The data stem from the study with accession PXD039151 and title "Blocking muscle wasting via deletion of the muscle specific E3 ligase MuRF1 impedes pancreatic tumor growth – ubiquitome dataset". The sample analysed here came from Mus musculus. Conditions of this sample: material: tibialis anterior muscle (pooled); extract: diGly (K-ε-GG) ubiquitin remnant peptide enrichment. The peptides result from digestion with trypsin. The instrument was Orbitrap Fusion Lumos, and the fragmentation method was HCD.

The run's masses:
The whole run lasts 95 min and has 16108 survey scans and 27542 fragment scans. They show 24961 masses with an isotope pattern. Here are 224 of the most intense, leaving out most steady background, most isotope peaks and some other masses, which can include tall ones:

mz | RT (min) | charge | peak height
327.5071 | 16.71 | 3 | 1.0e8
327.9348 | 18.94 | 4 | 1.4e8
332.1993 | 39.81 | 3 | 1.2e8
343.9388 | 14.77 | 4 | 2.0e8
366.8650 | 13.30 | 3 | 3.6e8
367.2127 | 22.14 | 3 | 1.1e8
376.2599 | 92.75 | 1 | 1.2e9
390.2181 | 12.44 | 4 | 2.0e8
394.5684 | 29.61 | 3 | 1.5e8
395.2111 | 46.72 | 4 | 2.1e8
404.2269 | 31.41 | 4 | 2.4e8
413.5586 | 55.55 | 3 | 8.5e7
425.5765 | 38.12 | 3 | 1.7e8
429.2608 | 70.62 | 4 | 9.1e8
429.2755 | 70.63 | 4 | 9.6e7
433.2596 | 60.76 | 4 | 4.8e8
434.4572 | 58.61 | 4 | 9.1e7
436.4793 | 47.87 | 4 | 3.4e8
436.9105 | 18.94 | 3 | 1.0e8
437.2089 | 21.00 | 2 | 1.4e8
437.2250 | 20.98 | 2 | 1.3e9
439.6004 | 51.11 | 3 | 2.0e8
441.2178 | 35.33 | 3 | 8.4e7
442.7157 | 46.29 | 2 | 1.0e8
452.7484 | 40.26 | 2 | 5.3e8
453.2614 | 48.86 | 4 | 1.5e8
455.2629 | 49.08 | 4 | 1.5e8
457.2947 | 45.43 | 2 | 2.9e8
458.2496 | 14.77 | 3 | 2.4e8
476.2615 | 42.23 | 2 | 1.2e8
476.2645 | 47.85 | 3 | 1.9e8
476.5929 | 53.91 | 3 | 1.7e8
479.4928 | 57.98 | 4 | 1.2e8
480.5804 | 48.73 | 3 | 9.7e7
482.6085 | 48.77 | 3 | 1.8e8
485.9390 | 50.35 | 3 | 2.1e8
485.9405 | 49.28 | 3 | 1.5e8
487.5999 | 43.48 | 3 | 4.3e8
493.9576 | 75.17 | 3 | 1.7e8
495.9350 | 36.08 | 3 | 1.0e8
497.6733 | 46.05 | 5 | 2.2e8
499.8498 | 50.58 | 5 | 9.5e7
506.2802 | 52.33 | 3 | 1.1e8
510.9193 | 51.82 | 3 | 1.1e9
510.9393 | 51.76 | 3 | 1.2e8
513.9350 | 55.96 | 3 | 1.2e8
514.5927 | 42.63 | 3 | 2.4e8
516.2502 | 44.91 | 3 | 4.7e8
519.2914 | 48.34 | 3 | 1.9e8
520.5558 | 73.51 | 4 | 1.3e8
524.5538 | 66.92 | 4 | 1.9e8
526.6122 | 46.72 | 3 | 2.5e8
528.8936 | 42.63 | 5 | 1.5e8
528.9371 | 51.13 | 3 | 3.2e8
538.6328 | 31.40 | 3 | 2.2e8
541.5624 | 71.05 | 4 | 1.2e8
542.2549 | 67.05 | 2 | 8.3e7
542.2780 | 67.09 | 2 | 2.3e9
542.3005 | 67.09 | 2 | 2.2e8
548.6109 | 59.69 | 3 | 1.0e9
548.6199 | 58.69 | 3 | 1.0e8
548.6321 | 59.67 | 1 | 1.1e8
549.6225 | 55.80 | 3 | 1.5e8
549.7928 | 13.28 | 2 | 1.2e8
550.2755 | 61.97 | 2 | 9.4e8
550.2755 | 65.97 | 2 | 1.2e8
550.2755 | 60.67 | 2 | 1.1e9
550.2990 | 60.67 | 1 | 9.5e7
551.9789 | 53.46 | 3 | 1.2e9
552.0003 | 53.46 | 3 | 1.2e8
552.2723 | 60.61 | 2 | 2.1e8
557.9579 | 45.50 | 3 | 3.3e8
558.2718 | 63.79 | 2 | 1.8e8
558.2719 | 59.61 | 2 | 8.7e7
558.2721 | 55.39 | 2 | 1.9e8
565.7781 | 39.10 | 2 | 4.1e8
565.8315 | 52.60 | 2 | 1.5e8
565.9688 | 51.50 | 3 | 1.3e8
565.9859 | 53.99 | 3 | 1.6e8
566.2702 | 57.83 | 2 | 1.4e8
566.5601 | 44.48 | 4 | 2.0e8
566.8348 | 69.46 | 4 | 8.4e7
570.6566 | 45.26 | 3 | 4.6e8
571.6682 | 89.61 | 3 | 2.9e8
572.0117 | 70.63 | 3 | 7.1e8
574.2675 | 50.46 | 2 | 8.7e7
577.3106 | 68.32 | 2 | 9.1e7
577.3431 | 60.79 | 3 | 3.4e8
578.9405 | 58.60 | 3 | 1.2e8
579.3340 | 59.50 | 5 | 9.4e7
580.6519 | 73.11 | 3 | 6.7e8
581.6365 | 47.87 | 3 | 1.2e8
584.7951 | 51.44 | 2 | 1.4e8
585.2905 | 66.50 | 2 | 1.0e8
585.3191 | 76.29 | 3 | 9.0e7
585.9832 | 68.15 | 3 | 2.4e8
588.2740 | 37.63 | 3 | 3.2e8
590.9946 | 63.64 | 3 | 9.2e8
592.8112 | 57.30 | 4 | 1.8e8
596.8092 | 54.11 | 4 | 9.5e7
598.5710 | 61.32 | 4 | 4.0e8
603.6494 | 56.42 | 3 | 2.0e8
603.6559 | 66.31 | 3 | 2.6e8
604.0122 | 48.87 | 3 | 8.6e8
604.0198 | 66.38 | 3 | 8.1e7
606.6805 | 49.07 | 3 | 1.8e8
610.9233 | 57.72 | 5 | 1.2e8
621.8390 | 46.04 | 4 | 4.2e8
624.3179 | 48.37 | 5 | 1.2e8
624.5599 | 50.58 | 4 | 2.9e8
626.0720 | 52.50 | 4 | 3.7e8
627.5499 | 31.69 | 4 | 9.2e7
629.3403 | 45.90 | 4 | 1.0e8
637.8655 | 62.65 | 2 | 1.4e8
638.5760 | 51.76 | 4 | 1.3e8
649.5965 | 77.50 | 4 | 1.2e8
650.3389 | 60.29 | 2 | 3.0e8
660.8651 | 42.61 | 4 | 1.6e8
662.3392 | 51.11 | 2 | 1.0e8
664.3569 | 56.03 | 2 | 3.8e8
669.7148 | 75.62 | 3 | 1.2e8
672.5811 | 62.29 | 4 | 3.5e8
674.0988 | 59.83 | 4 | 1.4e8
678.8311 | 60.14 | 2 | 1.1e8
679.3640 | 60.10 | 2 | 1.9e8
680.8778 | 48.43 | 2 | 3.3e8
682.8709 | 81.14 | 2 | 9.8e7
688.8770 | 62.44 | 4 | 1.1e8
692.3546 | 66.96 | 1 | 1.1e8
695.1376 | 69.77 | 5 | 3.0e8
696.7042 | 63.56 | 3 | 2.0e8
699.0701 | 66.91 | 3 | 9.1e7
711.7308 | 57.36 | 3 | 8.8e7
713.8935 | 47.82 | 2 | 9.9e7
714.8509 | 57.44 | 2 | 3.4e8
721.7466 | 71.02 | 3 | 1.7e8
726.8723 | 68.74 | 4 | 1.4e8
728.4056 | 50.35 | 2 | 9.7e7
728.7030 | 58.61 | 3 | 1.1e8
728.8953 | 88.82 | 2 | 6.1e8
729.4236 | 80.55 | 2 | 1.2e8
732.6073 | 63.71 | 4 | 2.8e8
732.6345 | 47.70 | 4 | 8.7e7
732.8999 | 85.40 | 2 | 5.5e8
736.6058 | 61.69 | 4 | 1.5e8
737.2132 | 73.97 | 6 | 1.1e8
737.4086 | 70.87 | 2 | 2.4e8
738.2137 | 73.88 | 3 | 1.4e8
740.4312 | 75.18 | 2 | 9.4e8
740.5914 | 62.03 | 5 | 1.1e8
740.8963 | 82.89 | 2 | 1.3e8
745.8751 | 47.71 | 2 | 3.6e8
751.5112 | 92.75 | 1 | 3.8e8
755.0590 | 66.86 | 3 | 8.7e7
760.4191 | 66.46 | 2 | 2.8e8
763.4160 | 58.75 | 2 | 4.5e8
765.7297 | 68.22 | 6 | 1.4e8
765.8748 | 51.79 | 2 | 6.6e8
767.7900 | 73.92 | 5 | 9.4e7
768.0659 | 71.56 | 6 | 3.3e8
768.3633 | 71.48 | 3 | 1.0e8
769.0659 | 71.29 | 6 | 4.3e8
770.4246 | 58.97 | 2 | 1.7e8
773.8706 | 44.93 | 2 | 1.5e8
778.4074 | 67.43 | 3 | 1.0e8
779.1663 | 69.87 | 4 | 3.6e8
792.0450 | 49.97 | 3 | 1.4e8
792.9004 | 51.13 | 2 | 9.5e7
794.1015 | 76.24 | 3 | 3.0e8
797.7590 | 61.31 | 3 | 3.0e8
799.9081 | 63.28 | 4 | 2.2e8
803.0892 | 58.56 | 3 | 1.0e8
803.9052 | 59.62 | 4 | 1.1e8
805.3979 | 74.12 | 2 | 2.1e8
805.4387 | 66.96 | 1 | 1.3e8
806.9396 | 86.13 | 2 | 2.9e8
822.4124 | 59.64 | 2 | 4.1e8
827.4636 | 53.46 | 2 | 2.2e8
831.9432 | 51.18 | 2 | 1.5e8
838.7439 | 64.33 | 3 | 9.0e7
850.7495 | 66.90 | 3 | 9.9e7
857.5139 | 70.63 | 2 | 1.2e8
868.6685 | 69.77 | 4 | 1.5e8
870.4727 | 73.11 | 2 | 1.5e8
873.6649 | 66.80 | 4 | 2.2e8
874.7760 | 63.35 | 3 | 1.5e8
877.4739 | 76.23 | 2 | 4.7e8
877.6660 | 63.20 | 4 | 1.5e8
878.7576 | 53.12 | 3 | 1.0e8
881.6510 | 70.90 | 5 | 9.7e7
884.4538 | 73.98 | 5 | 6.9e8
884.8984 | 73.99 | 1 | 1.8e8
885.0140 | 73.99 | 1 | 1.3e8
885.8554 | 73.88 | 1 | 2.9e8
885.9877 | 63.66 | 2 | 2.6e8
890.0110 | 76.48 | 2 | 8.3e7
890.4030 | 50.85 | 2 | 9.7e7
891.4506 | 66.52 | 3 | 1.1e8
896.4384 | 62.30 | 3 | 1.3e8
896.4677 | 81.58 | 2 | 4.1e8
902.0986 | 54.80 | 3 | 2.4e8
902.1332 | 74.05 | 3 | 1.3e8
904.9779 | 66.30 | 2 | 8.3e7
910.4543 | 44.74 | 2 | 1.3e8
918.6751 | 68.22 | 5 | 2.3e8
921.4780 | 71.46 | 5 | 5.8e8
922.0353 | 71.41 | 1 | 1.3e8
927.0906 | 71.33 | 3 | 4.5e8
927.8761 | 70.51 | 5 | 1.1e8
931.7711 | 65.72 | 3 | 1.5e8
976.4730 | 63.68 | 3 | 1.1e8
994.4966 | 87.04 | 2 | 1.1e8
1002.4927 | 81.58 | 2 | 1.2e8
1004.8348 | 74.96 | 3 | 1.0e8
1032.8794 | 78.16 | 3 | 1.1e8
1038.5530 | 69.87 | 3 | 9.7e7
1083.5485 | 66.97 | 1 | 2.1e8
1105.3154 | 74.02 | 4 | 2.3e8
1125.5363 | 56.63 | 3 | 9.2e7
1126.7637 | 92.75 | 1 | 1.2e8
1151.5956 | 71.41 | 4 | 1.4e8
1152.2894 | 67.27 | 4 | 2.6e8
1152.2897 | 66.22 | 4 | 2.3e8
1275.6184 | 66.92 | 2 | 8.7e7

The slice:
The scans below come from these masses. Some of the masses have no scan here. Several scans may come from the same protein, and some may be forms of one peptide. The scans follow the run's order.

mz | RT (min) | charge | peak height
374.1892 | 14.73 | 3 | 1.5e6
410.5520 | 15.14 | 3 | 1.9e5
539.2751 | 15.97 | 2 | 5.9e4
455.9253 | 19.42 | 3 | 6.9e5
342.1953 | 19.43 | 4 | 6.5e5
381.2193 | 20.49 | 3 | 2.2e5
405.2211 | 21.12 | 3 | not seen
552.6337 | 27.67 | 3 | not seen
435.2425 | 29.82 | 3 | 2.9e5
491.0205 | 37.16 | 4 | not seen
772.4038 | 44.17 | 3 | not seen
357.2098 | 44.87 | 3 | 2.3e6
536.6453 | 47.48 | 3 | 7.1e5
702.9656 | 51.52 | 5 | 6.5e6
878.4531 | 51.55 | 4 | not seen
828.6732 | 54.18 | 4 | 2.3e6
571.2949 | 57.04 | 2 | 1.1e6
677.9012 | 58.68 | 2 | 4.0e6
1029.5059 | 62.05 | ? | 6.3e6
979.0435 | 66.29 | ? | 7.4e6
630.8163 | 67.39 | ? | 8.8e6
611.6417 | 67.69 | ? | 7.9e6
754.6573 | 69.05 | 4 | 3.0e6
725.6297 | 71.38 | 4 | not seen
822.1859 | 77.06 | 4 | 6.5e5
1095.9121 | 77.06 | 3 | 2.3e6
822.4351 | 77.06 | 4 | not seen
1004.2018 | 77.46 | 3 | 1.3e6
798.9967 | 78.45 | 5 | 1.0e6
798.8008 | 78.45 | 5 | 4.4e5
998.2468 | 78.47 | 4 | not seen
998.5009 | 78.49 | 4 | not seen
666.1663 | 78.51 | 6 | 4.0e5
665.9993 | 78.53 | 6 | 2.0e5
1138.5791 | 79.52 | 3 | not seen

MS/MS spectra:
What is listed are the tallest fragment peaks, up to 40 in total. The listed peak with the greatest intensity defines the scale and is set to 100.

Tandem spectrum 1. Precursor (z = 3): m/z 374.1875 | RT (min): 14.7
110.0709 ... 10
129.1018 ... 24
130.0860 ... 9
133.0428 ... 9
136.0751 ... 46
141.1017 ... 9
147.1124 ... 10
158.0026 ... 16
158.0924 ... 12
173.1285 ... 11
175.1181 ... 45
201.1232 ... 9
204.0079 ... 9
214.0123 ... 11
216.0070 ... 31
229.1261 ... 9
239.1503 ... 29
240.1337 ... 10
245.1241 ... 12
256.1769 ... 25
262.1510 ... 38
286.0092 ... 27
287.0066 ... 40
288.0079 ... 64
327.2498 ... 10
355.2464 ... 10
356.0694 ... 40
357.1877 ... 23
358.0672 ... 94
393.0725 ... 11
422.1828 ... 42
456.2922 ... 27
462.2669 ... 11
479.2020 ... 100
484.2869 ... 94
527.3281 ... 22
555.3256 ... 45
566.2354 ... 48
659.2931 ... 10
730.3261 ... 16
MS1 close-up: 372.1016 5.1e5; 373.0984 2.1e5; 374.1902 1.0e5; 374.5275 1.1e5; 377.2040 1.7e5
Annotation:
479.2020	y4
484.2869	b4
566.2354	y5
555.3256	b5
175.1181	y1
422.1828	y3
262.1510	y2
239.1503	b2-NH3
456.2922	a4
256.1769	b2
527.3281	a5
158.0924	y1-NH3
245.1241	y2-NH3
355.2464	b3
327.2498	a3
133.0428	C(cam) immonium
Peptide: VRVEASGC(cam)SR
Estimated confidence: very high
Could also be: none close

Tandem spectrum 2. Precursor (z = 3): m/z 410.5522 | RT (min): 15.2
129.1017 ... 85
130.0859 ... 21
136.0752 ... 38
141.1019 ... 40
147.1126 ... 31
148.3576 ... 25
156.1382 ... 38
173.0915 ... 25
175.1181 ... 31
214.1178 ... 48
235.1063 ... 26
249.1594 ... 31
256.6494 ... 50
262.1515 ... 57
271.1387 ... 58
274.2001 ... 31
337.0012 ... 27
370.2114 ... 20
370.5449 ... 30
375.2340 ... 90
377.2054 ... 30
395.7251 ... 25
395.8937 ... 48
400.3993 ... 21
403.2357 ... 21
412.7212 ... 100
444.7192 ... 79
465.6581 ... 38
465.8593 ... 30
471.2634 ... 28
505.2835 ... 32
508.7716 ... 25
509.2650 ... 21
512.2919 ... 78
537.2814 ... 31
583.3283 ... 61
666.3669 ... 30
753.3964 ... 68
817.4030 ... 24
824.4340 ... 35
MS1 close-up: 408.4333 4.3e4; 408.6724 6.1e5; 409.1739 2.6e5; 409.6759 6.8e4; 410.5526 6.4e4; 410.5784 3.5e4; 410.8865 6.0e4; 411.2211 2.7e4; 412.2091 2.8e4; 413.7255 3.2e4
Annotation:
412.7212	y8-CH4SO^2
375.2340	y3
444.7192	y8^2
512.2919	y4
753.3964	y7-CH4SO
583.3283	y5
262.1515	y2
256.6494	y4^2
824.4340	y8-CH4SO
175.1181	y1
666.3669	y6-CH4SO
817.4030	y7
Peptide: VK(gg)ASM(ox)AHISR
Estimated confidence: very high
Could also be: none close

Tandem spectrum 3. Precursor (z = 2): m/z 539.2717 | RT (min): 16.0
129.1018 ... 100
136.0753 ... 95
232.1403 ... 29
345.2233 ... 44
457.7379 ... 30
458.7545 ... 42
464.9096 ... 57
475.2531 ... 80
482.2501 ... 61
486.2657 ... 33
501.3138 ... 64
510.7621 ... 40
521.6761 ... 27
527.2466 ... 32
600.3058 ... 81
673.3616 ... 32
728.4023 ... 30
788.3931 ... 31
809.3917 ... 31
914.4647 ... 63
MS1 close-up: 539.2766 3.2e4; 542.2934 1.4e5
Annotation:
673.3616	b7
788.3931	b8
232.1403	y2
Peptide: KGSETLGDGGR isolated at M+1
Estimated confidence: low
Could also be: none close

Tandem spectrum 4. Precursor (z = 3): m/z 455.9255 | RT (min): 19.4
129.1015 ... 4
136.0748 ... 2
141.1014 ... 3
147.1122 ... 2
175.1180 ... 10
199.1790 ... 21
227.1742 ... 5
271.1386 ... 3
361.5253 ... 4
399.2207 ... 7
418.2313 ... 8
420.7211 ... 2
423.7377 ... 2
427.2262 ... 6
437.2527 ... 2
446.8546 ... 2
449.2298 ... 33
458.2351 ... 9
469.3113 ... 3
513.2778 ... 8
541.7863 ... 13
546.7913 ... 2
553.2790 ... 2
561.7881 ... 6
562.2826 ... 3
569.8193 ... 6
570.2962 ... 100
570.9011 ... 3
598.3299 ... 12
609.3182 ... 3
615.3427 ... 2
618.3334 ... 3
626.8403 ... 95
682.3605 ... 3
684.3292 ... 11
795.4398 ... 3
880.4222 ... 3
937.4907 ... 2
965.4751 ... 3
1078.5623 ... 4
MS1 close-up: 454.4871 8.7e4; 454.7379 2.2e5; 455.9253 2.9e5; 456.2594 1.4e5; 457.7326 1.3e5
Annotation:
570.2962	y9^2
626.8403	y10^2
449.2298	y8^2
199.1790	a2
684.3292	y6
175.1180	y1
458.2351	y4
418.2313	y10^3
561.7881	y9-NH3^2
227.1742	b2
880.4222	y8-NH3
469.3113	b3
420.7211	y7^2
Peptide: ILK(gg)GRPEGPER
Estimated confidence: very high
Could also be: none close

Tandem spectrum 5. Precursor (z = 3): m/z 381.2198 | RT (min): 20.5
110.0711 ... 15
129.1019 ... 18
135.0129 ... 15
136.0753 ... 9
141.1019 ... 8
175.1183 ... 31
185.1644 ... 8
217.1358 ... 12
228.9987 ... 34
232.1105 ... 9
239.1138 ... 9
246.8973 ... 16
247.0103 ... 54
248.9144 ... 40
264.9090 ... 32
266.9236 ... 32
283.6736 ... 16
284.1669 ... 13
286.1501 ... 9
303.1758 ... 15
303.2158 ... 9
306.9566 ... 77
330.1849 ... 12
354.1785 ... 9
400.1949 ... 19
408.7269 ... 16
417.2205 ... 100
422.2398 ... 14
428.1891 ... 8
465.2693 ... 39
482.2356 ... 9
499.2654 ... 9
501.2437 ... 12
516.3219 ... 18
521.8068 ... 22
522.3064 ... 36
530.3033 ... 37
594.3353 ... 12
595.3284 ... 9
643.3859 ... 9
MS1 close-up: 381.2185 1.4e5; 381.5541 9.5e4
Annotation:
417.2205	y3
530.3033	y4
175.1183	y1
400.1949	y3-NH3
303.1758	y2
594.3353	b4-H2O
354.1785	b2-NH3
482.2356	b3-NH3
499.2654	b3
643.3859	y5
286.1501	y2-NH3
Peptide: QK(gg)QLLNQR
Estimated confidence: very high
Could also be: none close

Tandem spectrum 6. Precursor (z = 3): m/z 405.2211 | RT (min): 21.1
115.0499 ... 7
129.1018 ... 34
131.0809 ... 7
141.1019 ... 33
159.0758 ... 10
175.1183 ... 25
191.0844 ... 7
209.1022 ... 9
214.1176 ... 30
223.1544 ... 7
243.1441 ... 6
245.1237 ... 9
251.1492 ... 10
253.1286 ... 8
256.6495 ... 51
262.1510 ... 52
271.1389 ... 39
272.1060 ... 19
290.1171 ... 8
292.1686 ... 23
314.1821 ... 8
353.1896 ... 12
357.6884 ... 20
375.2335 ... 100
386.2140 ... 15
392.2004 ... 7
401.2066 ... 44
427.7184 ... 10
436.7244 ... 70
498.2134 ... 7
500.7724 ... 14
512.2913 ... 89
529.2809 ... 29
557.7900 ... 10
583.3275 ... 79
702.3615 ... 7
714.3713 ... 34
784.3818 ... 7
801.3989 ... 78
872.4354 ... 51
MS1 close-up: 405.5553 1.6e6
Relative to scan 2, this peptide measures about 15.99 Da lighter. Shared peaks include that scan's y1, y2, y3, y4, y4^2 and y5. Moved by the same mass, divided by the ion's charge: that scan's y7 to 801.3989, y8^2 to 436.7244.
Annotation:
375.2335	y3
512.2913	y4
583.3275	y5
801.3989	y7
436.7244	y8^2
262.1510	y2
872.4354	y8
256.6495	y4^2
401.2066	y7^2
714.3713	y6
175.1183	y1
292.1686	y5^2
357.6884	y6^2
272.1060	internal ASM-H2O
427.7184	y8-H2O^2
557.7900	y9^2
251.1492	internal HI
159.0758	internal AS
245.1237	y2-NH3
209.1022	internal AH
290.1171	internal ASM
314.1821	internal K(gg)A
702.3615	b6
131.0809	internal AS-CO
223.1544	internal HI-CO
784.3818	y7-NH3
392.2004	y7-H2O^2
Peptide: VK(gg)ASMAHISR
Estimated confidence: very high
Could also be: none close

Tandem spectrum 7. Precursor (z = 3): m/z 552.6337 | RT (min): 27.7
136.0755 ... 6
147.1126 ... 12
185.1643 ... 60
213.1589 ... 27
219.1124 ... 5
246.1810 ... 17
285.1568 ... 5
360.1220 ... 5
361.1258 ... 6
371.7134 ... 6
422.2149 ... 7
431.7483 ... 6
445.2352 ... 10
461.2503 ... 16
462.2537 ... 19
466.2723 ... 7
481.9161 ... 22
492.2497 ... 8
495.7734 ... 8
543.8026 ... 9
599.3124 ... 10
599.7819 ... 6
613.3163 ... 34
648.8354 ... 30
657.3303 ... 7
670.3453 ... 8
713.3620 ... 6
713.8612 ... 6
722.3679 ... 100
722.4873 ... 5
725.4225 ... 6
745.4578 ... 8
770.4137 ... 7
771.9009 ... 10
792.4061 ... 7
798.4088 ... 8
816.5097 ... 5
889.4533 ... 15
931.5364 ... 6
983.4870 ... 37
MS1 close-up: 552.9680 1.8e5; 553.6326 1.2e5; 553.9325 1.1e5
Annotation:
722.3679	y12^2
185.1643	a2
983.4870	y9
613.3163	y10^2
648.8354	y11^2
213.1589	b2
481.9161	y12^3
462.2537	y4
246.1810	y2
461.2503	internal FAK(gg)
147.1126	y1
599.3124	y5
771.9009	y13^2
798.4088	y7
670.3453	y6
492.2497	y9^2
713.8612	y12-NH3^2
713.3620	y12-H2O^2
219.1124	internal FA
Peptide: LVFAK(gg)GQQAHSEVK
Estimated confidence: very high
Could also be: none close

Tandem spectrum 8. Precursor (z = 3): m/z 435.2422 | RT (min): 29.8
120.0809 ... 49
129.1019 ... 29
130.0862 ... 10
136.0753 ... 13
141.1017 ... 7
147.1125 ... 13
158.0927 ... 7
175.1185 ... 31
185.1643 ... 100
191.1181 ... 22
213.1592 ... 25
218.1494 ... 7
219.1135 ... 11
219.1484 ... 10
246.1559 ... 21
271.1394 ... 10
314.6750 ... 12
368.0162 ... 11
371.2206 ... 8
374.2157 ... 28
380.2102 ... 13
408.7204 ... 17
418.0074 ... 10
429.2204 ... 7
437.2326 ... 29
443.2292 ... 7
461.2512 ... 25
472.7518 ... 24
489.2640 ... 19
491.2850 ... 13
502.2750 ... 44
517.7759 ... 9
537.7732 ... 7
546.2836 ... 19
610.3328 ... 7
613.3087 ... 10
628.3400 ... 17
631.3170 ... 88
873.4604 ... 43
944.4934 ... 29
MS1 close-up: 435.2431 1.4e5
Annotation:
185.1643	a2
631.3170	y5
120.0809	F immonium
502.2750	y4
873.4604	y6
175.1185	y1
437.2326	y6^2
944.4934	y7
374.2157	y3
213.1592	b2
461.2512	internal FAK(gg)
472.7518	y7^2
191.1181	internal FA-CO
246.1559	y2
546.2836	y8^2
219.1135	internal FA
613.3087	y5-H2O
158.0927	y1-NH3
443.2292	internal AK(gg)E
537.7732	y8-NH3^2
Peptide: LVFAK(gg)EQQAR
Estimated confidence: very high
Could also be: none close

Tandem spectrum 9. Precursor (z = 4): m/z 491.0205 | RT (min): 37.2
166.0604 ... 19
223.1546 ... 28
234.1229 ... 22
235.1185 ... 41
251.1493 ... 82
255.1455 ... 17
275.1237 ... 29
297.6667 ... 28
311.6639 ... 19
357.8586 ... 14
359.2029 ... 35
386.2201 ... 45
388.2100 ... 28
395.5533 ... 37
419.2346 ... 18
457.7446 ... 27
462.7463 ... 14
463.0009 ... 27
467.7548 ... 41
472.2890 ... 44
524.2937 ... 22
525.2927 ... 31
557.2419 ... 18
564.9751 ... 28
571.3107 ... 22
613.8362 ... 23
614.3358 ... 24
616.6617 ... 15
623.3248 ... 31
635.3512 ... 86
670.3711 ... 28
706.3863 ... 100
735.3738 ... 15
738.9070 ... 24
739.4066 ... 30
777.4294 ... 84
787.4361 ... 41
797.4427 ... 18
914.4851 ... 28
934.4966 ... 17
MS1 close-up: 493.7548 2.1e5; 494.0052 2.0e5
Annotation:
706.3863	y6
635.3512	y5
777.4294	y7
251.1493	b2
472.2890	y4
467.7548	b8^2
787.4361	y14^2
235.1185	internal HP
395.5533	b10^3
359.2029	y3
525.2927	y14^3
739.4066	y13^2 isotope
275.1237	internal HH
670.3711	y12^2
223.1546	a2
388.2100	b3
914.4851	y8
463.0009	y16^4 isotope
457.7446	y8^2
738.9070	y13^2
614.3358	y11^2 isotope
613.8362	y11^2
524.2937	b9^2
311.6639	b5^2
419.2346	b11^3
255.1455	y2-NH3
934.4966	b8
616.6617	y16^3
462.7463	y16^4
Peptide: LHHPHLAQLHAAYLSPR
Estimated confidence: very high
Could also be: none close

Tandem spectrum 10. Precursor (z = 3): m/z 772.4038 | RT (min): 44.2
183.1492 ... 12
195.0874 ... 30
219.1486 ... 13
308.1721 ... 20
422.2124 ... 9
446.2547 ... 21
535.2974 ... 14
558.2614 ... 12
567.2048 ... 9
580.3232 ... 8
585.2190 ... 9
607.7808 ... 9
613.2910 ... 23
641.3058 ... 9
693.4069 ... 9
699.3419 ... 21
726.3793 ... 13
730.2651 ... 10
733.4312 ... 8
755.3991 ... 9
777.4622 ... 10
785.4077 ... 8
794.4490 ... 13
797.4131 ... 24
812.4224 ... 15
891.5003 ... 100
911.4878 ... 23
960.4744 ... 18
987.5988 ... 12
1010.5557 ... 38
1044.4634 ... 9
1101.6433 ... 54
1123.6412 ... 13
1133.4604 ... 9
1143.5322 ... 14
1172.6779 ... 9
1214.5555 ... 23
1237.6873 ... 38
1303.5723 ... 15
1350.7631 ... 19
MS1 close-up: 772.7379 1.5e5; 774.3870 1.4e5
Annotation:
891.5003	y6
1101.6433	y8
1214.5555	b11
446.2547	y6^2
1143.5322	b10
794.4490	y5
219.1486	a2
693.4069	y4
1044.4634	b9
1172.6779	y9
607.7808	b11^2
580.3232	y3
Peptide: VFGAHKDC(cam)EVAPLPTIYK(gg)R
Estimated confidence: high
Could also be: none close

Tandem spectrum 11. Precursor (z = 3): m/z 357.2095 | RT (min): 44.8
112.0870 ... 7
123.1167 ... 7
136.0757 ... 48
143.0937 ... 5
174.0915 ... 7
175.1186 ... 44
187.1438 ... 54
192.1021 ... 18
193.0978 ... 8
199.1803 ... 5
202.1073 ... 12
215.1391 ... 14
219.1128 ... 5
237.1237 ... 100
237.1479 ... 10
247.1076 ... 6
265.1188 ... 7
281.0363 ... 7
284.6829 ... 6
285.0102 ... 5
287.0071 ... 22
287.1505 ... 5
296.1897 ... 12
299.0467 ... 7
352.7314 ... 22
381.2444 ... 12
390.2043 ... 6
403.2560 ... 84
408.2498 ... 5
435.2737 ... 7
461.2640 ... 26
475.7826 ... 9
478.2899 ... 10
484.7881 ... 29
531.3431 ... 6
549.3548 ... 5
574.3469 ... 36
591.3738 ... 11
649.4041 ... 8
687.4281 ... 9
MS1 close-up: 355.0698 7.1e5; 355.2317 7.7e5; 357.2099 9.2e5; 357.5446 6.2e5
Annotation:
237.1237	a2
403.2560	y6^2
187.1438	internal TL-CO
136.0757	Y immonium
175.1186	y1
574.3469	y4-NH3
484.7881	y7^2
461.2640	y3-NH3
352.7314	y5^2
215.1391	internal TL
296.1897	y4^2
591.3738	y4
478.2899	y3
687.4281	y5-NH3
475.7826	y7-H2O^2
265.1188	b2
112.0870	R-NH3 immonium
247.1076	b2-H2O
Peptide: TYTLIFRR
Estimated confidence: very high
Could also be: none close

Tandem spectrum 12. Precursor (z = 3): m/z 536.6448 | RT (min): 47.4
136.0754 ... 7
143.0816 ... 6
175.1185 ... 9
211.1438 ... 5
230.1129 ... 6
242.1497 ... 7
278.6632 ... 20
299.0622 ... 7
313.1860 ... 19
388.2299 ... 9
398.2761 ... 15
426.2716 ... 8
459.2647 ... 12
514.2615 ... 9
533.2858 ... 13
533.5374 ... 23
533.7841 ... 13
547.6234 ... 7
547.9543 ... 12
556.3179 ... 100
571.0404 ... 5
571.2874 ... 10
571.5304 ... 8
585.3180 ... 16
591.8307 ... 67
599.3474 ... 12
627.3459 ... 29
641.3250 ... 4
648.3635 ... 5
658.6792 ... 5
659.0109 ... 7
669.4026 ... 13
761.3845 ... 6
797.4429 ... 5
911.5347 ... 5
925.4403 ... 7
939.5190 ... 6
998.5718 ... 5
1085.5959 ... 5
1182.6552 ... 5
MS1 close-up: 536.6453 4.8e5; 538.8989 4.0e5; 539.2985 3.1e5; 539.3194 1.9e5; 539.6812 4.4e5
Annotation:
556.3179	y6
591.8307	y11^2
627.3459	internal PSSK(gg)L
278.6632	y6^2
313.1860	b4
398.2761	a5
669.4026	y7
459.2647	y5
175.1185	y1
388.2299	y4
514.2615	internal PSSK(gg)
426.2716	b5
242.1497	internal ALG
939.5190	b9
143.0816	b2
1085.5959	y10
998.5718	y9
1182.6552	y11
211.1438	internal LP
911.5347	y8
Peptide: AALGLPSSK(gg)LPAAAAR
Estimated confidence: very high
Could also be: none close

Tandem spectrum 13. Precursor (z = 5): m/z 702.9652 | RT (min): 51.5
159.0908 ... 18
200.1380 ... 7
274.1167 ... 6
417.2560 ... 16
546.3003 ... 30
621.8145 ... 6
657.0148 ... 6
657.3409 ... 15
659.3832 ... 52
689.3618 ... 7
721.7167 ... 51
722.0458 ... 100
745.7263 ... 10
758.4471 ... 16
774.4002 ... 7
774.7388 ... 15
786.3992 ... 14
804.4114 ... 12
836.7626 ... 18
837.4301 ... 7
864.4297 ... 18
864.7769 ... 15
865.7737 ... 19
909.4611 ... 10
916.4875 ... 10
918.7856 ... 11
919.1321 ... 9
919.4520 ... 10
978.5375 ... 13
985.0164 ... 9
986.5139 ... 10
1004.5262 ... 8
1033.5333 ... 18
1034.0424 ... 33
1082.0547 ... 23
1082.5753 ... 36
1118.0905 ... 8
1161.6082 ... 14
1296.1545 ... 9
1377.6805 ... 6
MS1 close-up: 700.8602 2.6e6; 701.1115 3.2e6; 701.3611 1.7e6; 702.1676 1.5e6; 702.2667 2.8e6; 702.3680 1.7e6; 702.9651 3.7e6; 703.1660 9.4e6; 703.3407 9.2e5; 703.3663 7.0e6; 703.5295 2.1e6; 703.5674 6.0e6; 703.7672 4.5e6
Annotation:
722.0458	y18^3 isotope
659.3832	y4
721.7167	y18^3
1034.0424	y17^2 isotope
546.3003	y3
1082.0547	y18^2
1033.5333	y17^2
159.0908	W immonium
417.2560	y2
758.4471	y5
774.7388	y20^3 isotope
786.3992	b8-H2O
978.5375	y7
804.4114	b8
986.5139	b10-H2O
916.4875	y15^2
985.0164	y16^2
1004.5262	b10
689.3618	y17^3
200.1380	b2
774.4002	y20^3
274.1167	internal SW
657.0148	y16^3
Peptide: AKTESSVTLSWSAPPHGDRPVTIDGYVLEK(gg)R
Estimated confidence: high
Could also be: none close

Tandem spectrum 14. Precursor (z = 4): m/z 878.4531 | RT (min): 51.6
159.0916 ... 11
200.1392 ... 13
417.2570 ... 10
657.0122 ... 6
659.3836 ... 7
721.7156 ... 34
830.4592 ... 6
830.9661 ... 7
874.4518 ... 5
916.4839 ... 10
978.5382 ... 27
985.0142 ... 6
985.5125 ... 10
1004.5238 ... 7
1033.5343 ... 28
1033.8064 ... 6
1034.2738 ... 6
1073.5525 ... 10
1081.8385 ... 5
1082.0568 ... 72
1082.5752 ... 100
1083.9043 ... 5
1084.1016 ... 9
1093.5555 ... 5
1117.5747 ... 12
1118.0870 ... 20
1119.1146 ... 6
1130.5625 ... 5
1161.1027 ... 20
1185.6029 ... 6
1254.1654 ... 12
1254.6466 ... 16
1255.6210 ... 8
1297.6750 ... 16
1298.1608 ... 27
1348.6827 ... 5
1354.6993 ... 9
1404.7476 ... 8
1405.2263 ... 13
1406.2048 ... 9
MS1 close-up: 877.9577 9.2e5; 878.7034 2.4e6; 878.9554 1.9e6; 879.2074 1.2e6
The same neutral mass as scan 13, in a different charge state and at about the same time. Recurring here: scan 13's y4, y7, y15^2, y16^2, y16^3, y17^2, y18^2 and y18^3.
Annotation:
1082.0568	y18^2
721.7156	y18^3
1033.5343	y17^2
978.5382	y7
1161.1027	y20^2
1297.6750	y22^2
200.1392	b2
1117.5747	y19^2
159.0916	W immonium
1073.5525	y18-NH3^2
417.2570	y2
916.4839	y15^2
985.5125	y16^2 isotope
659.3836	y4
830.9661	y13^2 isotope
1004.5238	b10
985.0142	y16^2
830.4592	y13^2
657.0122	y16^3
1093.5555	y8
1348.6827	b13
Peptide: AKTESSVTLSWSAPPHGDRPVTIDGYVLEK(gg)R
Estimated confidence: very high
Could also be: none close

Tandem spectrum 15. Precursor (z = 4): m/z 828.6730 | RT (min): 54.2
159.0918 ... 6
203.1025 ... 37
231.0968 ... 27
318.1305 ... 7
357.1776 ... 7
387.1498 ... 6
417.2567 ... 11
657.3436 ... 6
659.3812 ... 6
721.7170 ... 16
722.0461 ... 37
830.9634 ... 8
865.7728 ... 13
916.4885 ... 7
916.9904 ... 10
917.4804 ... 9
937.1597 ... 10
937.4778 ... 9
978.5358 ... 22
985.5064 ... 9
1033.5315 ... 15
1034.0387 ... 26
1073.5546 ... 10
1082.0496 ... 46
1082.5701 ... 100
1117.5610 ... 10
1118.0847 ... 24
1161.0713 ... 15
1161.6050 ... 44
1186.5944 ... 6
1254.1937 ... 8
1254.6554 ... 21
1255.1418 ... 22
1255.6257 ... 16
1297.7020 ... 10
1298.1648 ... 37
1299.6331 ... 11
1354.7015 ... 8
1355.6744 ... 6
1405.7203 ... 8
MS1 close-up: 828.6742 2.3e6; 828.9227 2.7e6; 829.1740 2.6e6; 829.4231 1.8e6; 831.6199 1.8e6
Compared with scan 14, this peptide measures about 199.12 Da lighter. Recurring here: that scan's y2, y4, y7, y15^2, y17^2, y18^2 and y18^3.
Annotation:
1082.0496	y18^2
203.1025	a2
722.0461	y18^3 isotope
231.0968	b2
1034.0387	y17^2 isotope
978.5358	y7
721.7170	y18^3
1033.5315	y17^2
417.2567	y2
916.9904	y15^2 isotope
1073.5546	y18-NH3^2
318.1305	b3
916.4885	y15^2
159.0918	W immonium
387.1498	b4-H2O
659.3812	y4
Peptide: TESSVTLSWSAPPHGDRPVTIDGYVLEK(gg)R
Estimated confidence: high
Could also be: none close

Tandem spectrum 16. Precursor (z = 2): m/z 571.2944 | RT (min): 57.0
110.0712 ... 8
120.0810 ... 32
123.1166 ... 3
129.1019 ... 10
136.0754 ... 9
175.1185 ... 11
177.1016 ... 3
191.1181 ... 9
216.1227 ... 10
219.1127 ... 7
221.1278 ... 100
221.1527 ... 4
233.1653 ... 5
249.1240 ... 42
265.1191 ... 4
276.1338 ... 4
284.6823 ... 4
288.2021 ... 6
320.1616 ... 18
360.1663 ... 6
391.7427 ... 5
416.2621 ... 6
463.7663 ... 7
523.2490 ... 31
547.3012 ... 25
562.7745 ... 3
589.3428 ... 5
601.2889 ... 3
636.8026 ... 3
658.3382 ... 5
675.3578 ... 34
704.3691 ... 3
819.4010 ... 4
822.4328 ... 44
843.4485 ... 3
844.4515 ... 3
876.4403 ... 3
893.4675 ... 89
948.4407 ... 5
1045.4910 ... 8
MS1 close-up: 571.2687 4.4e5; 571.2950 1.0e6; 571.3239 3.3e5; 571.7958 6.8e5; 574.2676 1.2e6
Annotation:
221.1278	a2
893.4675	y7
822.4328	y6
249.1240	b2
675.3578	y5
120.0810	F immonium
547.3012	y4
320.1616	b3
175.1185	y1
191.1181	internal FA-CO
219.1127	internal FA
288.2021	y2
416.2621	y3
658.3382	y5-NH3
276.1338	internal FQ
876.4403	y7-NH3
562.7745	prec-NH3^2
Peptide: TFAFQMQIR
Estimated confidence: very high
Could also be: none close

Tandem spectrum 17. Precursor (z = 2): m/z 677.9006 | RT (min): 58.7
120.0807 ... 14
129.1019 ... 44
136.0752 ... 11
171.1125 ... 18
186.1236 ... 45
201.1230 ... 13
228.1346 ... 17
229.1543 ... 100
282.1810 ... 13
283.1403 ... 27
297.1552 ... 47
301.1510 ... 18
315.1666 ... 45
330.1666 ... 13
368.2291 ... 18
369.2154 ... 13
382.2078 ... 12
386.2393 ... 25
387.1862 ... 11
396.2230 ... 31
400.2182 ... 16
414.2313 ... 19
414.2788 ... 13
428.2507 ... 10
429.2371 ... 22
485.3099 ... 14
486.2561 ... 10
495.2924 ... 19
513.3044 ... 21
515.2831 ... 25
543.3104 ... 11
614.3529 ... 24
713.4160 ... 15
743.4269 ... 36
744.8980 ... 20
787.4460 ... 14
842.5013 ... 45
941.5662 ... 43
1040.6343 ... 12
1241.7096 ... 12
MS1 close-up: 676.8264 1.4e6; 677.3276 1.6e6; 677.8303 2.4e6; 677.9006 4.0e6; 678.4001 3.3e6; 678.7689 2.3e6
Annotation:
229.1543	y2
297.1552	b4-H2O
315.1666	b4
842.5013	y8
186.1236	internal GK
941.5662	y9
743.4269	y7
396.2230	b5-H2O
386.2393	a5
429.2371	internal VSLE
513.3044	b6
495.2924	b6-H2O
414.2313	b5
301.1510	internal GGSV
171.1125	b2
228.1346	b3
485.3099	a6
201.1230	internal SL
330.1666	internal SLE
1241.7096	y13
1040.6343	y10
543.3104	y5
387.1862	internal SLEG
428.2507	internal LEGK
Peptide: LGGSVVVSLEGKPL
Estimated confidence: very high
Could also be: none close

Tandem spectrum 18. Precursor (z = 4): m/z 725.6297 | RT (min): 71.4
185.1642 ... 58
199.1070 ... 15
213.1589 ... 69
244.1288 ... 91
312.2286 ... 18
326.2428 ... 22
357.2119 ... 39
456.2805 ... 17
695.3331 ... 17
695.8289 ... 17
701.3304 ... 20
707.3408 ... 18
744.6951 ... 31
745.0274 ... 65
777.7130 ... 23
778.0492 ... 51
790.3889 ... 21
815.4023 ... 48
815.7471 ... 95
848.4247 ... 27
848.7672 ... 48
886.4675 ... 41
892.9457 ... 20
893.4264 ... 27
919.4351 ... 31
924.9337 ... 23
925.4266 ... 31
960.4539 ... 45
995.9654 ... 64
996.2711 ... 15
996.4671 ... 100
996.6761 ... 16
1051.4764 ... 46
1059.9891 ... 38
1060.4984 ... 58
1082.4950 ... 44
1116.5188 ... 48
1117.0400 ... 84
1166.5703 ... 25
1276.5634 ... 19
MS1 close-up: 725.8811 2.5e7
Annotation:
996.4671	y17^2 isotope
244.1288	b3
213.1589	internal VL
745.0274	y19^3 isotope
995.9654	y17^2
185.1642	internal VL-CO
1060.4984	y18^2 isotope
778.0492	y20^3 isotope
815.4023	y21^3
1116.5188	y19^2
1051.4764	y18-NH3^2
960.4539	y16^2
1082.4950	y8
357.2119	b4
1059.9891	y18^2
919.4351	y7
744.6951	y19^3
848.4247	y22^3
777.7130	y20^3
924.9337	y15^2
326.2428	internal LVL
790.3889	y6
1276.5634	y10
312.2286	internal VLV
456.2805	b5
695.8289	y11^2 isotope
695.3331	y11^2
Peptide: SGVLVLVIQAASKEDLGHYEC(cam)ELVNR
Estimated confidence: very high
Could also be: none close

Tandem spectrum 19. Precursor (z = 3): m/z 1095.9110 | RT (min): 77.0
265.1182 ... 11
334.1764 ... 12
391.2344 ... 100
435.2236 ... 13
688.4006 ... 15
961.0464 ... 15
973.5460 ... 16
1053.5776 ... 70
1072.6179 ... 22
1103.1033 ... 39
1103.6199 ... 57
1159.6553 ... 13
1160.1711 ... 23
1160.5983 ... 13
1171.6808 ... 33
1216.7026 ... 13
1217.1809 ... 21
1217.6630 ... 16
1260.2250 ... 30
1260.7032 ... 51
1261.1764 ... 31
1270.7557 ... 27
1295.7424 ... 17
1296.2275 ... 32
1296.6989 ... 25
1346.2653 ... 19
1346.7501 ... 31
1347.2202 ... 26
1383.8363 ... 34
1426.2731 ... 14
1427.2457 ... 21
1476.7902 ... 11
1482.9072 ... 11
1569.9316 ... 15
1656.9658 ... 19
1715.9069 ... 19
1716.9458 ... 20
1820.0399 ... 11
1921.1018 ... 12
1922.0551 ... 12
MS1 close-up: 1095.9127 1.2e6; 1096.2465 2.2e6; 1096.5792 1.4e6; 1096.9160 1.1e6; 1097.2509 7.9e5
Annotation:
391.2344	y3
1053.5776	y19^2
1103.1033	y20^2
1383.8363	y12
1171.6808	y10
1270.7557	y11
1072.6179	y9
1346.2653	y25^2
1656.9658	y15
973.5460	y8
961.0464	y17^2
688.4006	y6
1569.9316	y14
1426.2731	y26^2
1159.6553	y21^2
1216.7026	y22^2
435.2236	b4
334.1764	b3
1921.1018	y17
1476.7902	y27^2
1482.9072	y13
1820.0399	y16
265.1182	internal YT
Peptide: GLYTC(cam)TASNLVGQTYSSVLVVVREPTVPFK
Estimated confidence: very high
Could also be: none close

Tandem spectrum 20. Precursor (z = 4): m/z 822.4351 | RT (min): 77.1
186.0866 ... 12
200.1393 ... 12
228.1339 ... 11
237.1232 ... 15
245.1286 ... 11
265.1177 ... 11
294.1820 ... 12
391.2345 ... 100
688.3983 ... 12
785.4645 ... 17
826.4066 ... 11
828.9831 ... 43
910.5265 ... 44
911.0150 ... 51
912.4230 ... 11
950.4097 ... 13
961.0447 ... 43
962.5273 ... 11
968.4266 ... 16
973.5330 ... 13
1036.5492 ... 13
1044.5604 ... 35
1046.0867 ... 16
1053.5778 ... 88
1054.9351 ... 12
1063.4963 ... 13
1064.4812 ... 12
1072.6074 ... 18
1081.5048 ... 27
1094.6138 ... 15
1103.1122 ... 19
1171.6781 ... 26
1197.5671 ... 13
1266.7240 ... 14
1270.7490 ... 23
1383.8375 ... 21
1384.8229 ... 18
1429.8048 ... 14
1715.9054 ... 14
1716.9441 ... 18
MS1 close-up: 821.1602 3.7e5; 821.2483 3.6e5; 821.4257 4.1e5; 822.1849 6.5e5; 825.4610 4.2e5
Annotation:
391.2345	y3
1053.5778	y19^2
910.5265	y16^2
961.0447	y17^2
828.9831	y15^2
1044.5604	y19-H2O^2
1081.5048	b10
1171.6781	y10
1270.7490	y11
1383.8375	y12
1103.1122	y20^2
1072.6074	y9
785.4645	y14^2
968.4266	b9
1094.6138	y20-NH3^2
237.1232	internal YT-CO
1063.4963	b10-H2O
973.5330	y8
950.4097	b9-H2O
294.1820	y2
1064.4812	b10-NH3
688.3983	y6
186.0866	internal GQ
200.1393	internal NL-CO
265.1177	internal YT
245.1286	internal PF
228.1339	internal NL
Peptide: GLYTC(cam)TASNLVGQTYSSVLVVVREPTVPFK isolated at M+1
Estimated confidence: very high
Could also be: none close

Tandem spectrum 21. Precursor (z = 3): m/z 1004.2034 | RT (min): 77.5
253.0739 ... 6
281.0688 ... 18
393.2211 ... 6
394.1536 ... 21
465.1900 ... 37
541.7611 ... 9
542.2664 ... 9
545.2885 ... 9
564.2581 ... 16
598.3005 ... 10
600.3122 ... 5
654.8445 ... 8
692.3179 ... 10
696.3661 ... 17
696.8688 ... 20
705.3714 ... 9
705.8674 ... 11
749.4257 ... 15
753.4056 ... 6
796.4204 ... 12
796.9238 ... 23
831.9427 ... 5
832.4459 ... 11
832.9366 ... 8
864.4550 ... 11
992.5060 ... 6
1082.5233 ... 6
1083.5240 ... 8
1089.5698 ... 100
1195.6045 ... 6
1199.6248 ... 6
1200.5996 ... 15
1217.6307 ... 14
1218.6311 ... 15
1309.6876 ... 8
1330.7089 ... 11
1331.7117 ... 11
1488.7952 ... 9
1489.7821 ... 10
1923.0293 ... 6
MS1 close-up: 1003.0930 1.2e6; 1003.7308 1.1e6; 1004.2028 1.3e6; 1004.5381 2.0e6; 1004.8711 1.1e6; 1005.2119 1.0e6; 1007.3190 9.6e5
Annotation:
1089.5698	y10
465.1900	b4
796.9238	b15-NH3^2
394.1536	b3
696.8688	b13-NH3^2
281.0688	b2
696.3661	b13-H2O^2
564.2581	b5
749.4257	y7
1218.6311	y11 isotope
1200.5996	y11-NH3
1217.6307	y11
796.4204	b15-H2O^2
864.4550	y8
1331.7117	y12 isotope
705.8674	b13^2 isotope
832.4459	b16-NH3^2
1330.7089	y12
692.3179	b6
598.3005	b11^2
542.2664	b10^2 isotope
545.2885	y10^2
541.7611	b10^2
705.3714	b13^2
1488.7952	y14
1309.6876	b25^2
1083.5240	b10 isotope
654.8445	b12^2
753.4056	b14-NH3^2
992.5060	y9
1199.6248	y11-H2O
1195.6045	b11
1082.5233	b10
393.2211	y3
253.0739	a2
600.3122	y11-H2O^2
831.9427	b16-H2O^2
Peptide: C(pyrocam)HLAVQGPVHILTLSALQPQDSGLVAFR
Estimated confidence: moderate
Could also be: none close

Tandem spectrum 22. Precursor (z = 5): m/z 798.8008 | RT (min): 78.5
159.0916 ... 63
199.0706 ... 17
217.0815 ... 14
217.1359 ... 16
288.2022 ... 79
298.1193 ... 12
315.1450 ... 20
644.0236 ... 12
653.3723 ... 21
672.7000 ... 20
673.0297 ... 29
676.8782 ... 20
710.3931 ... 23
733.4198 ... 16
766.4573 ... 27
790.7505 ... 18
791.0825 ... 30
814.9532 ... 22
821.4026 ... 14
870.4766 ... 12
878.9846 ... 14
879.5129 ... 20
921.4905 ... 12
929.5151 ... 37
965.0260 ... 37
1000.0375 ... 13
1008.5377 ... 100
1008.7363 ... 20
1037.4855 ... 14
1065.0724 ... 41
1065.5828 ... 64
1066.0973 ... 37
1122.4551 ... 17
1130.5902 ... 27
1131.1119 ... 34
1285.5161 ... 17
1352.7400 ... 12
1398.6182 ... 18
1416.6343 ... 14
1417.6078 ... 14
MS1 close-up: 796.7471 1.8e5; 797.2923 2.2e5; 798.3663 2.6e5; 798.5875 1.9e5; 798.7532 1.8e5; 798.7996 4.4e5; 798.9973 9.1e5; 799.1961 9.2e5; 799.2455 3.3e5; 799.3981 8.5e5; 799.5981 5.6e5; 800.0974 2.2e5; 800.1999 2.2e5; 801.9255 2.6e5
Annotation:
1008.5377	y17^2
288.2022	y2
1065.5828	y18^2 isotope
159.0916	W immonium
1065.0724	y18^2
929.5151	y15^2
965.0260	y16^2
673.0297	y17^3 isotope
766.4573	y6
1130.5902	y19^2
710.3931	y18^3
814.9532	y13^2
653.3723	y5
676.8782	y11^2
315.1450	internal WQ
672.7000	y17^3
1398.6182	b12-H2O
1122.4551	b10-H2O
199.0706	b2-H2O
1285.5161	b11-H2O
733.4198	y12^2
878.9846	y14^2
217.0815	b2
1416.6343	b12
1000.0375	y17-NH3^2
1352.7400	y11
870.4766	y14-NH3^2
Peptide: ESYSESDVKDYLWQMLSATQYLHAQHILHLDLR
Estimated confidence: high
Could also be: none close

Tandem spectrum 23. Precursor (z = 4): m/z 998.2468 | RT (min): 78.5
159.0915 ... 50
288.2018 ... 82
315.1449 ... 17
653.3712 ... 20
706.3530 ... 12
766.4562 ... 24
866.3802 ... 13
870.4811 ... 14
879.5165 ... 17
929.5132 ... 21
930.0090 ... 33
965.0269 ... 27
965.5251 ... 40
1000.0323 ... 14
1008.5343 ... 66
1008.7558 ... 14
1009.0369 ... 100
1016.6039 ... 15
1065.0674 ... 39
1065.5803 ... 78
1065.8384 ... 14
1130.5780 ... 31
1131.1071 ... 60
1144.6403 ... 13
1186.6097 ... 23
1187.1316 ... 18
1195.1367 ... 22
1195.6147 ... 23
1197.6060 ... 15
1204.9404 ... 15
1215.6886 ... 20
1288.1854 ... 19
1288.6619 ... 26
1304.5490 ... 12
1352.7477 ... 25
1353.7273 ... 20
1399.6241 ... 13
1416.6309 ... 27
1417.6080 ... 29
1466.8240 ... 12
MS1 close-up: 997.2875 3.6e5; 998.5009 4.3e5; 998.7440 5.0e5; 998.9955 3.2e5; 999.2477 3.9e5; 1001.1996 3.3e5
Same neutral mass as scan 22, in a different charge state and at about the same time. Recurring here: that scan's y2, y5, y6, y11, y15^2, y16^2, y17^2 and y18^2.
Annotation:
1009.0369	y17^2 isotope
288.2018	y2
1008.5343	y17^2
159.0915	W immonium
965.5251	y16^2 isotope
1065.0674	y18^2
930.0090	y15^2 isotope
965.0269	y16^2
1416.6309	b12
1352.7477	y11
766.4562	y6
929.5132	y15^2
653.3712	y5
1215.6886	y10
315.1449	internal WQ
1016.6039	y8
1000.0323	y17-NH3^2
870.4811	y14-NH3^2
1144.6403	y9
Peptide: ESYSESDVKDYLWQMLSATQYLHAQHILHLDLR
Estimated confidence: high
Could also be: none close

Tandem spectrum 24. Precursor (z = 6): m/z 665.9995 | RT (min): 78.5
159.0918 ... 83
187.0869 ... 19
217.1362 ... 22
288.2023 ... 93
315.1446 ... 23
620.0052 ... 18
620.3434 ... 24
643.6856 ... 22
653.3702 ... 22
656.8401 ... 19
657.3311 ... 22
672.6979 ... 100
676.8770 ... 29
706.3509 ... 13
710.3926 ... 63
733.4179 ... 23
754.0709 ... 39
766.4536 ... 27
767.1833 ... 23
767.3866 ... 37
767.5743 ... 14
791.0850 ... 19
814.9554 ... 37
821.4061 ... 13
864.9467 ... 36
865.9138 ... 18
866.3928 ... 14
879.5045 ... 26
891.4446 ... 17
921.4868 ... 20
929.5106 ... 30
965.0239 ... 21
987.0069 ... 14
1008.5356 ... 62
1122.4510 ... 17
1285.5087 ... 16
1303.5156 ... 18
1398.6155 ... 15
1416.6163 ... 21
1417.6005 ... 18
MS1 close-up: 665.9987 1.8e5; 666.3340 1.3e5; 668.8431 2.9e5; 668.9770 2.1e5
Annotation:
672.6979	y17^3
288.2023	y2
159.0918	W immonium
710.3926	y18^3
1008.5356	y17^2
754.0709	y19^3
814.9554	y13^2
929.5106	y15^2
676.8770	y11^2
766.4536	y6
620.3434	y15^3 isotope
733.4179	y12^2
315.1446	internal WQ
653.3702	y5
643.6856	y16^3
965.0239	y16^2
1416.6163	b12
1303.5156	b11
620.0052	y15^3
1122.4510	b10-H2O
1285.5087	b11-H2O
1398.6155	b12-H2O
Peptide: ESYSESDVKDYLWQMLSATQYLHAQHILHLDLR isolated at M+1
Estimated confidence: high
Could also be: none close

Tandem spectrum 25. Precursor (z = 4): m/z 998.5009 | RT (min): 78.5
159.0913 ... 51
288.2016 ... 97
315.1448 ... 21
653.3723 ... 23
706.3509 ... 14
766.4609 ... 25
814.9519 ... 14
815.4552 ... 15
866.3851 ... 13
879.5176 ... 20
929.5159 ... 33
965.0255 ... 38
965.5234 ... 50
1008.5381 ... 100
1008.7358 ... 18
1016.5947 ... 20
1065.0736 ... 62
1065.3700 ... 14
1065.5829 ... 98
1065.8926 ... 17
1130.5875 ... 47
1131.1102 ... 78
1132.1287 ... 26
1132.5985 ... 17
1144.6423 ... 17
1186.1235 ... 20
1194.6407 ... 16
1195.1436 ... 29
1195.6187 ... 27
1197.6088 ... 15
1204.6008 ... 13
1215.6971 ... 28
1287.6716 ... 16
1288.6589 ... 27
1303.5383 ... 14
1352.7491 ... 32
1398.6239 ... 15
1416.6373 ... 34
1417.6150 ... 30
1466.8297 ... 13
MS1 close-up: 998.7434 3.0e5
Annotation:
1008.5381	y17^2
1065.5829	y18^2 isotope
288.2016	y2
1065.0736	y18^2
159.0913	W immonium
965.5234	y16^2 isotope
1130.5875	y19^2
965.0255	y16^2
1416.6373	b12
929.5159	y15^2
1352.7491	y11
1195.1436	y20^2 isotope
1215.6971	y10
766.4609	y6
653.3723	y5
315.1448	internal WQ
1186.1235	y20-NH3^2
1016.5947	y8
1144.6423	y9
1287.6716	y21^2
1194.6407	y20^2
1398.6239	b12-H2O
815.4552	y13^2 isotope
1303.5383	b11
814.9519	y13^2
Peptide: ESYSESDVKDYLWQMLSATQYLHAQHILHLDLR isolated at M+1
Estimated confidence: high
Could also be: none close

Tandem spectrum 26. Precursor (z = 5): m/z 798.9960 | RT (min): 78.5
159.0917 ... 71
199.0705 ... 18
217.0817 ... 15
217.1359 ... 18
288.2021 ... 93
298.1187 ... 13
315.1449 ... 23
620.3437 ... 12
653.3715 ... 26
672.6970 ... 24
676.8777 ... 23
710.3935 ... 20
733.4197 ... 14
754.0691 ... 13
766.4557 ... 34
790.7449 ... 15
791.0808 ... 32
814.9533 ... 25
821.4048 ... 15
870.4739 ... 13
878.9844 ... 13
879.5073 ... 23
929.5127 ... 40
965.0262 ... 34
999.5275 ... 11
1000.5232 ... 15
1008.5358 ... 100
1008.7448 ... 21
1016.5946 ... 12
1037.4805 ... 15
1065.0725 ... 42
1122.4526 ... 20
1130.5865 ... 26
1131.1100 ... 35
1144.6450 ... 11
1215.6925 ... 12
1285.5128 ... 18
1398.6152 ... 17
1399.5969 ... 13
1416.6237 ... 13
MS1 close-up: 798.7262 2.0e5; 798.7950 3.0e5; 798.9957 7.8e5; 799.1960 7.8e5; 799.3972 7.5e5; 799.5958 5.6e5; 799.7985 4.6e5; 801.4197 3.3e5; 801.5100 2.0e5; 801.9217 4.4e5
Annotation:
1008.5358	y17^2
288.2021	y2
159.0917	W immonium
1065.0725	y18^2
929.5127	y15^2
766.4557	y6
965.0262	y16^2
1130.5865	y19^2
653.3715	y5
814.9533	y13^2
672.6970	y17^3
676.8777	y11^2
315.1449	internal WQ
710.3935	y18^3
1122.4526	b10-H2O
1285.5128	b11-H2O
199.0705	b2-H2O
1398.6152	b12-H2O
217.0817	b2
733.4197	y12^2
878.9844	y14^2
754.0691	y19^3
870.4739	y14-NH3^2
1399.5969	b12-NH3
1416.6237	b12
1215.6925	y10
1016.5946	y8
1144.6450	y9
999.5275	y17-H2O^2
Peptide: ESYSESDVKDYLWQMLSATQYLHAQHILHLDLR isolated at M+1
Estimated confidence: very high
Could also be: none close

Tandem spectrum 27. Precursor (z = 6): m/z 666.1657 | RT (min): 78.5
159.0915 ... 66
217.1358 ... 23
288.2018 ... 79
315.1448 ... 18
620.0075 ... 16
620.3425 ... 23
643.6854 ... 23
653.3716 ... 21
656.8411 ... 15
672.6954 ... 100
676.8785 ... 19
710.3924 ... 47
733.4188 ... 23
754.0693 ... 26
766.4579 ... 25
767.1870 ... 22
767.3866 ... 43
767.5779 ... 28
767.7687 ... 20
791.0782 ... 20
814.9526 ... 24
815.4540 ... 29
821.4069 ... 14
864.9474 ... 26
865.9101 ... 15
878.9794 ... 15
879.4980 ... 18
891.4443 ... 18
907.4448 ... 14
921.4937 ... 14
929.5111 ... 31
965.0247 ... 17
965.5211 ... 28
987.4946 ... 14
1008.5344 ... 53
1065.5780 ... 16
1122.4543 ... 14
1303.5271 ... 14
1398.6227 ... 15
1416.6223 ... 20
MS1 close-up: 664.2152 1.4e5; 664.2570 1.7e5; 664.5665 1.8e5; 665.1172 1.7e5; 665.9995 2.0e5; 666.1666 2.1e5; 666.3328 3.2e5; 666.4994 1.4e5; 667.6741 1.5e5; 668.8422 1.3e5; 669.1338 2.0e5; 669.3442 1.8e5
Annotation:
672.6954	y17^3
288.2018	y2
159.0915	W immonium
1008.5344	y17^2
710.3924	y18^3
929.5111	y15^2
815.4540	y13^2 isotope
965.5211	y16^2 isotope
754.0693	y19^3
766.4579	y6
814.9526	y13^2
620.3425	y15^3 isotope
643.6854	y16^3
733.4188	y12^2
653.3716	y5
1416.6223	b12
676.8785	y11^2
315.1448	internal WQ
965.0247	y16^2
620.0075	y15^3
878.9794	y14^2
1303.5271	b11
1122.4543	b10-H2O
Peptide: ESYSESDVKDYLWQMLSATQYLHAQHILHLDLR isolated at M+2
Estimated confidence: high
Could also be: none close

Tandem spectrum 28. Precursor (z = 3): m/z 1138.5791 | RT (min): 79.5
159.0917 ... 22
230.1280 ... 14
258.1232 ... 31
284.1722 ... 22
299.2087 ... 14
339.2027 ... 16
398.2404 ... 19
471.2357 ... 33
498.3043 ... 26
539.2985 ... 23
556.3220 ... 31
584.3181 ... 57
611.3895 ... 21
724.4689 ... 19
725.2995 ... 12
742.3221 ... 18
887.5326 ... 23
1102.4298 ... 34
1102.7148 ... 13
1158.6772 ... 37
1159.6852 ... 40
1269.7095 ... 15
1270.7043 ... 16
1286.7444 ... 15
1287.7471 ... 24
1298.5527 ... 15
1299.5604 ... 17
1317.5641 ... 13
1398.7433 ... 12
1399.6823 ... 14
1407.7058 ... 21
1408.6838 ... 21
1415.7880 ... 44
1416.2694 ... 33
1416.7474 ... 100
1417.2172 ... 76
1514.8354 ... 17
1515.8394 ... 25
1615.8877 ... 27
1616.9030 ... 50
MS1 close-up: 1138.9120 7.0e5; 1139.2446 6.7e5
Annotation:
584.3181	b6
1616.9030	y14 isotope
1415.7880	y12
1159.6852	y10 isotope
1158.6772	y10
556.3220	a6
258.1232	b2
1615.8877	y14
498.3043	y4
1515.8394	y13 isotope
887.5326	y7
159.0917	W immonium
284.1722	y2
611.3895	y5
724.4689	y6
742.3221	internal PLQC(cam)NE
1514.8354	y13
339.2027	internal PLQ
1270.7043	y11-NH3 isotope
1269.7095	y11-NH3
1286.7444	y11
230.1280	a2
1398.7433	y12-NH3
Peptide: WALGGVPLQC(cam)NEMNDITVEQGTLYLLTLHK
Estimated confidence: high
Could also be: none close

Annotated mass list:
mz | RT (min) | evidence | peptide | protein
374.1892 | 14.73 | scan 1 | VRVEASGC(cam)SR | Obscn
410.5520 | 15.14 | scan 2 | VK(gg)ASM(ox)AHISR | Obscn
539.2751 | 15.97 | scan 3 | KGSETLGDGGR isolated at M+1 (uncertain) | Obscn, if the peptide is right
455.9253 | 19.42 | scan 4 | ILK(gg)GRPEGPER | Obscn
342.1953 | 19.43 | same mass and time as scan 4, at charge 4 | ILK(gg)GRPEGPER | Obscn
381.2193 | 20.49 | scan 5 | QK(gg)QLLNQR | Trim54
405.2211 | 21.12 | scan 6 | VK(gg)ASMAHISR | Obscn
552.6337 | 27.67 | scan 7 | LVFAK(gg)GQQAHSEVK | Obscn
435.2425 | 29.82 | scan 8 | LVFAK(gg)EQQAR | Obscn
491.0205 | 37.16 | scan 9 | LHHPHLAQLHAAYLSPR | Obscn
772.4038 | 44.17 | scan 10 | VFGAHKDC(cam)EVAPLPTIYK(gg)R | Trim54
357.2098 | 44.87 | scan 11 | TYTLIFRR | Obscn
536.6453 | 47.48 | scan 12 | AALGLPSSK(gg)LPAAAAR | Obscn
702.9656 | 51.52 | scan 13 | AKTESSVTLSWSAPPHGDRPVTIDGYVLEK(gg)R | Obscn
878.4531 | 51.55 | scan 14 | AKTESSVTLSWSAPPHGDRPVTIDGYVLEK(gg)R | Obscn
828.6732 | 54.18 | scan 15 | TESSVTLSWSAPPHGDRPVTIDGYVLEK(gg)R | Obscn
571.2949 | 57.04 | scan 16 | TFAFQMQIR | Obscn
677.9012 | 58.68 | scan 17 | LGGSVVVSLEGKPL | Cfl2
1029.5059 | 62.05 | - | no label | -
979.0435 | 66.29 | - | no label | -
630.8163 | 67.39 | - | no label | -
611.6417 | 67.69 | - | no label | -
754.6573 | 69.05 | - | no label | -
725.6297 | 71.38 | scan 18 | SGVLVLVIQAASKEDLGHYEC(cam)ELVNR | Obscn
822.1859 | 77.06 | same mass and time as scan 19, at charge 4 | GLYTC(cam)TASNLVGQTYSSVLVVVREPTVPFK | Obscn
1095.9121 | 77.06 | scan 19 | GLYTC(cam)TASNLVGQTYSSVLVVVREPTVPFK | Obscn
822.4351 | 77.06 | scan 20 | GLYTC(cam)TASNLVGQTYSSVLVVVREPTVPFK isolated at M+1 | Obscn
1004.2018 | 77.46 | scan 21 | C(pyrocam)HLAVQGPVHILTLSALQPQDSGLVAFR (uncertain) | Obscn, if the peptide is right
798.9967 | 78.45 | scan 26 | ESYSESDVKDYLWQMLSATQYLHAQHILHLDLR isolated at M+1 | Obscn
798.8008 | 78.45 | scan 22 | ESYSESDVKDYLWQMLSATQYLHAQHILHLDLR | Obscn
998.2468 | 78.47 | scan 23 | ESYSESDVKDYLWQMLSATQYLHAQHILHLDLR | Obscn
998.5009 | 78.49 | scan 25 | ESYSESDVKDYLWQMLSATQYLHAQHILHLDLR isolated at M+1 | Obscn
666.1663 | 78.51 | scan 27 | ESYSESDVKDYLWQMLSATQYLHAQHILHLDLR isolated at M+2 | Obscn
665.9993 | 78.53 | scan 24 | ESYSESDVKDYLWQMLSATQYLHAQHILHLDLR isolated at M+1 | Obscn
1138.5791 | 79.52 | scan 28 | WALGGVPLQC(cam)NEMNDITVEQGTLYLLTLHK | Obscn

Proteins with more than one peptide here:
- Scans 1, 2, 4, 6, 7, 8, 9, 11, 12, 13, 14, 15, 16, 18, 19, 20, 22, 23, 24, 25, 26, 27 and 28: 15 peptides of Obscurin (Obscn, A2AAJ9). These scans cover residues 305-334, 521-551, 697-712, 861-874, 1137-1146, 1461-1470, 2686-2693, 5229-5258, 7111-7136, 8341-8361, 8589-8597, 8641-8657 and 8679-8711 of its 8886 residues. Scans 3 and 21 may belong here too.
- Scans 5 and 10: 2 peptides of Tripartite motif-containing protein 54 (Trim54, Q9ERP3). These scans cover residues 151-169 and 209-216 of its 366 residues.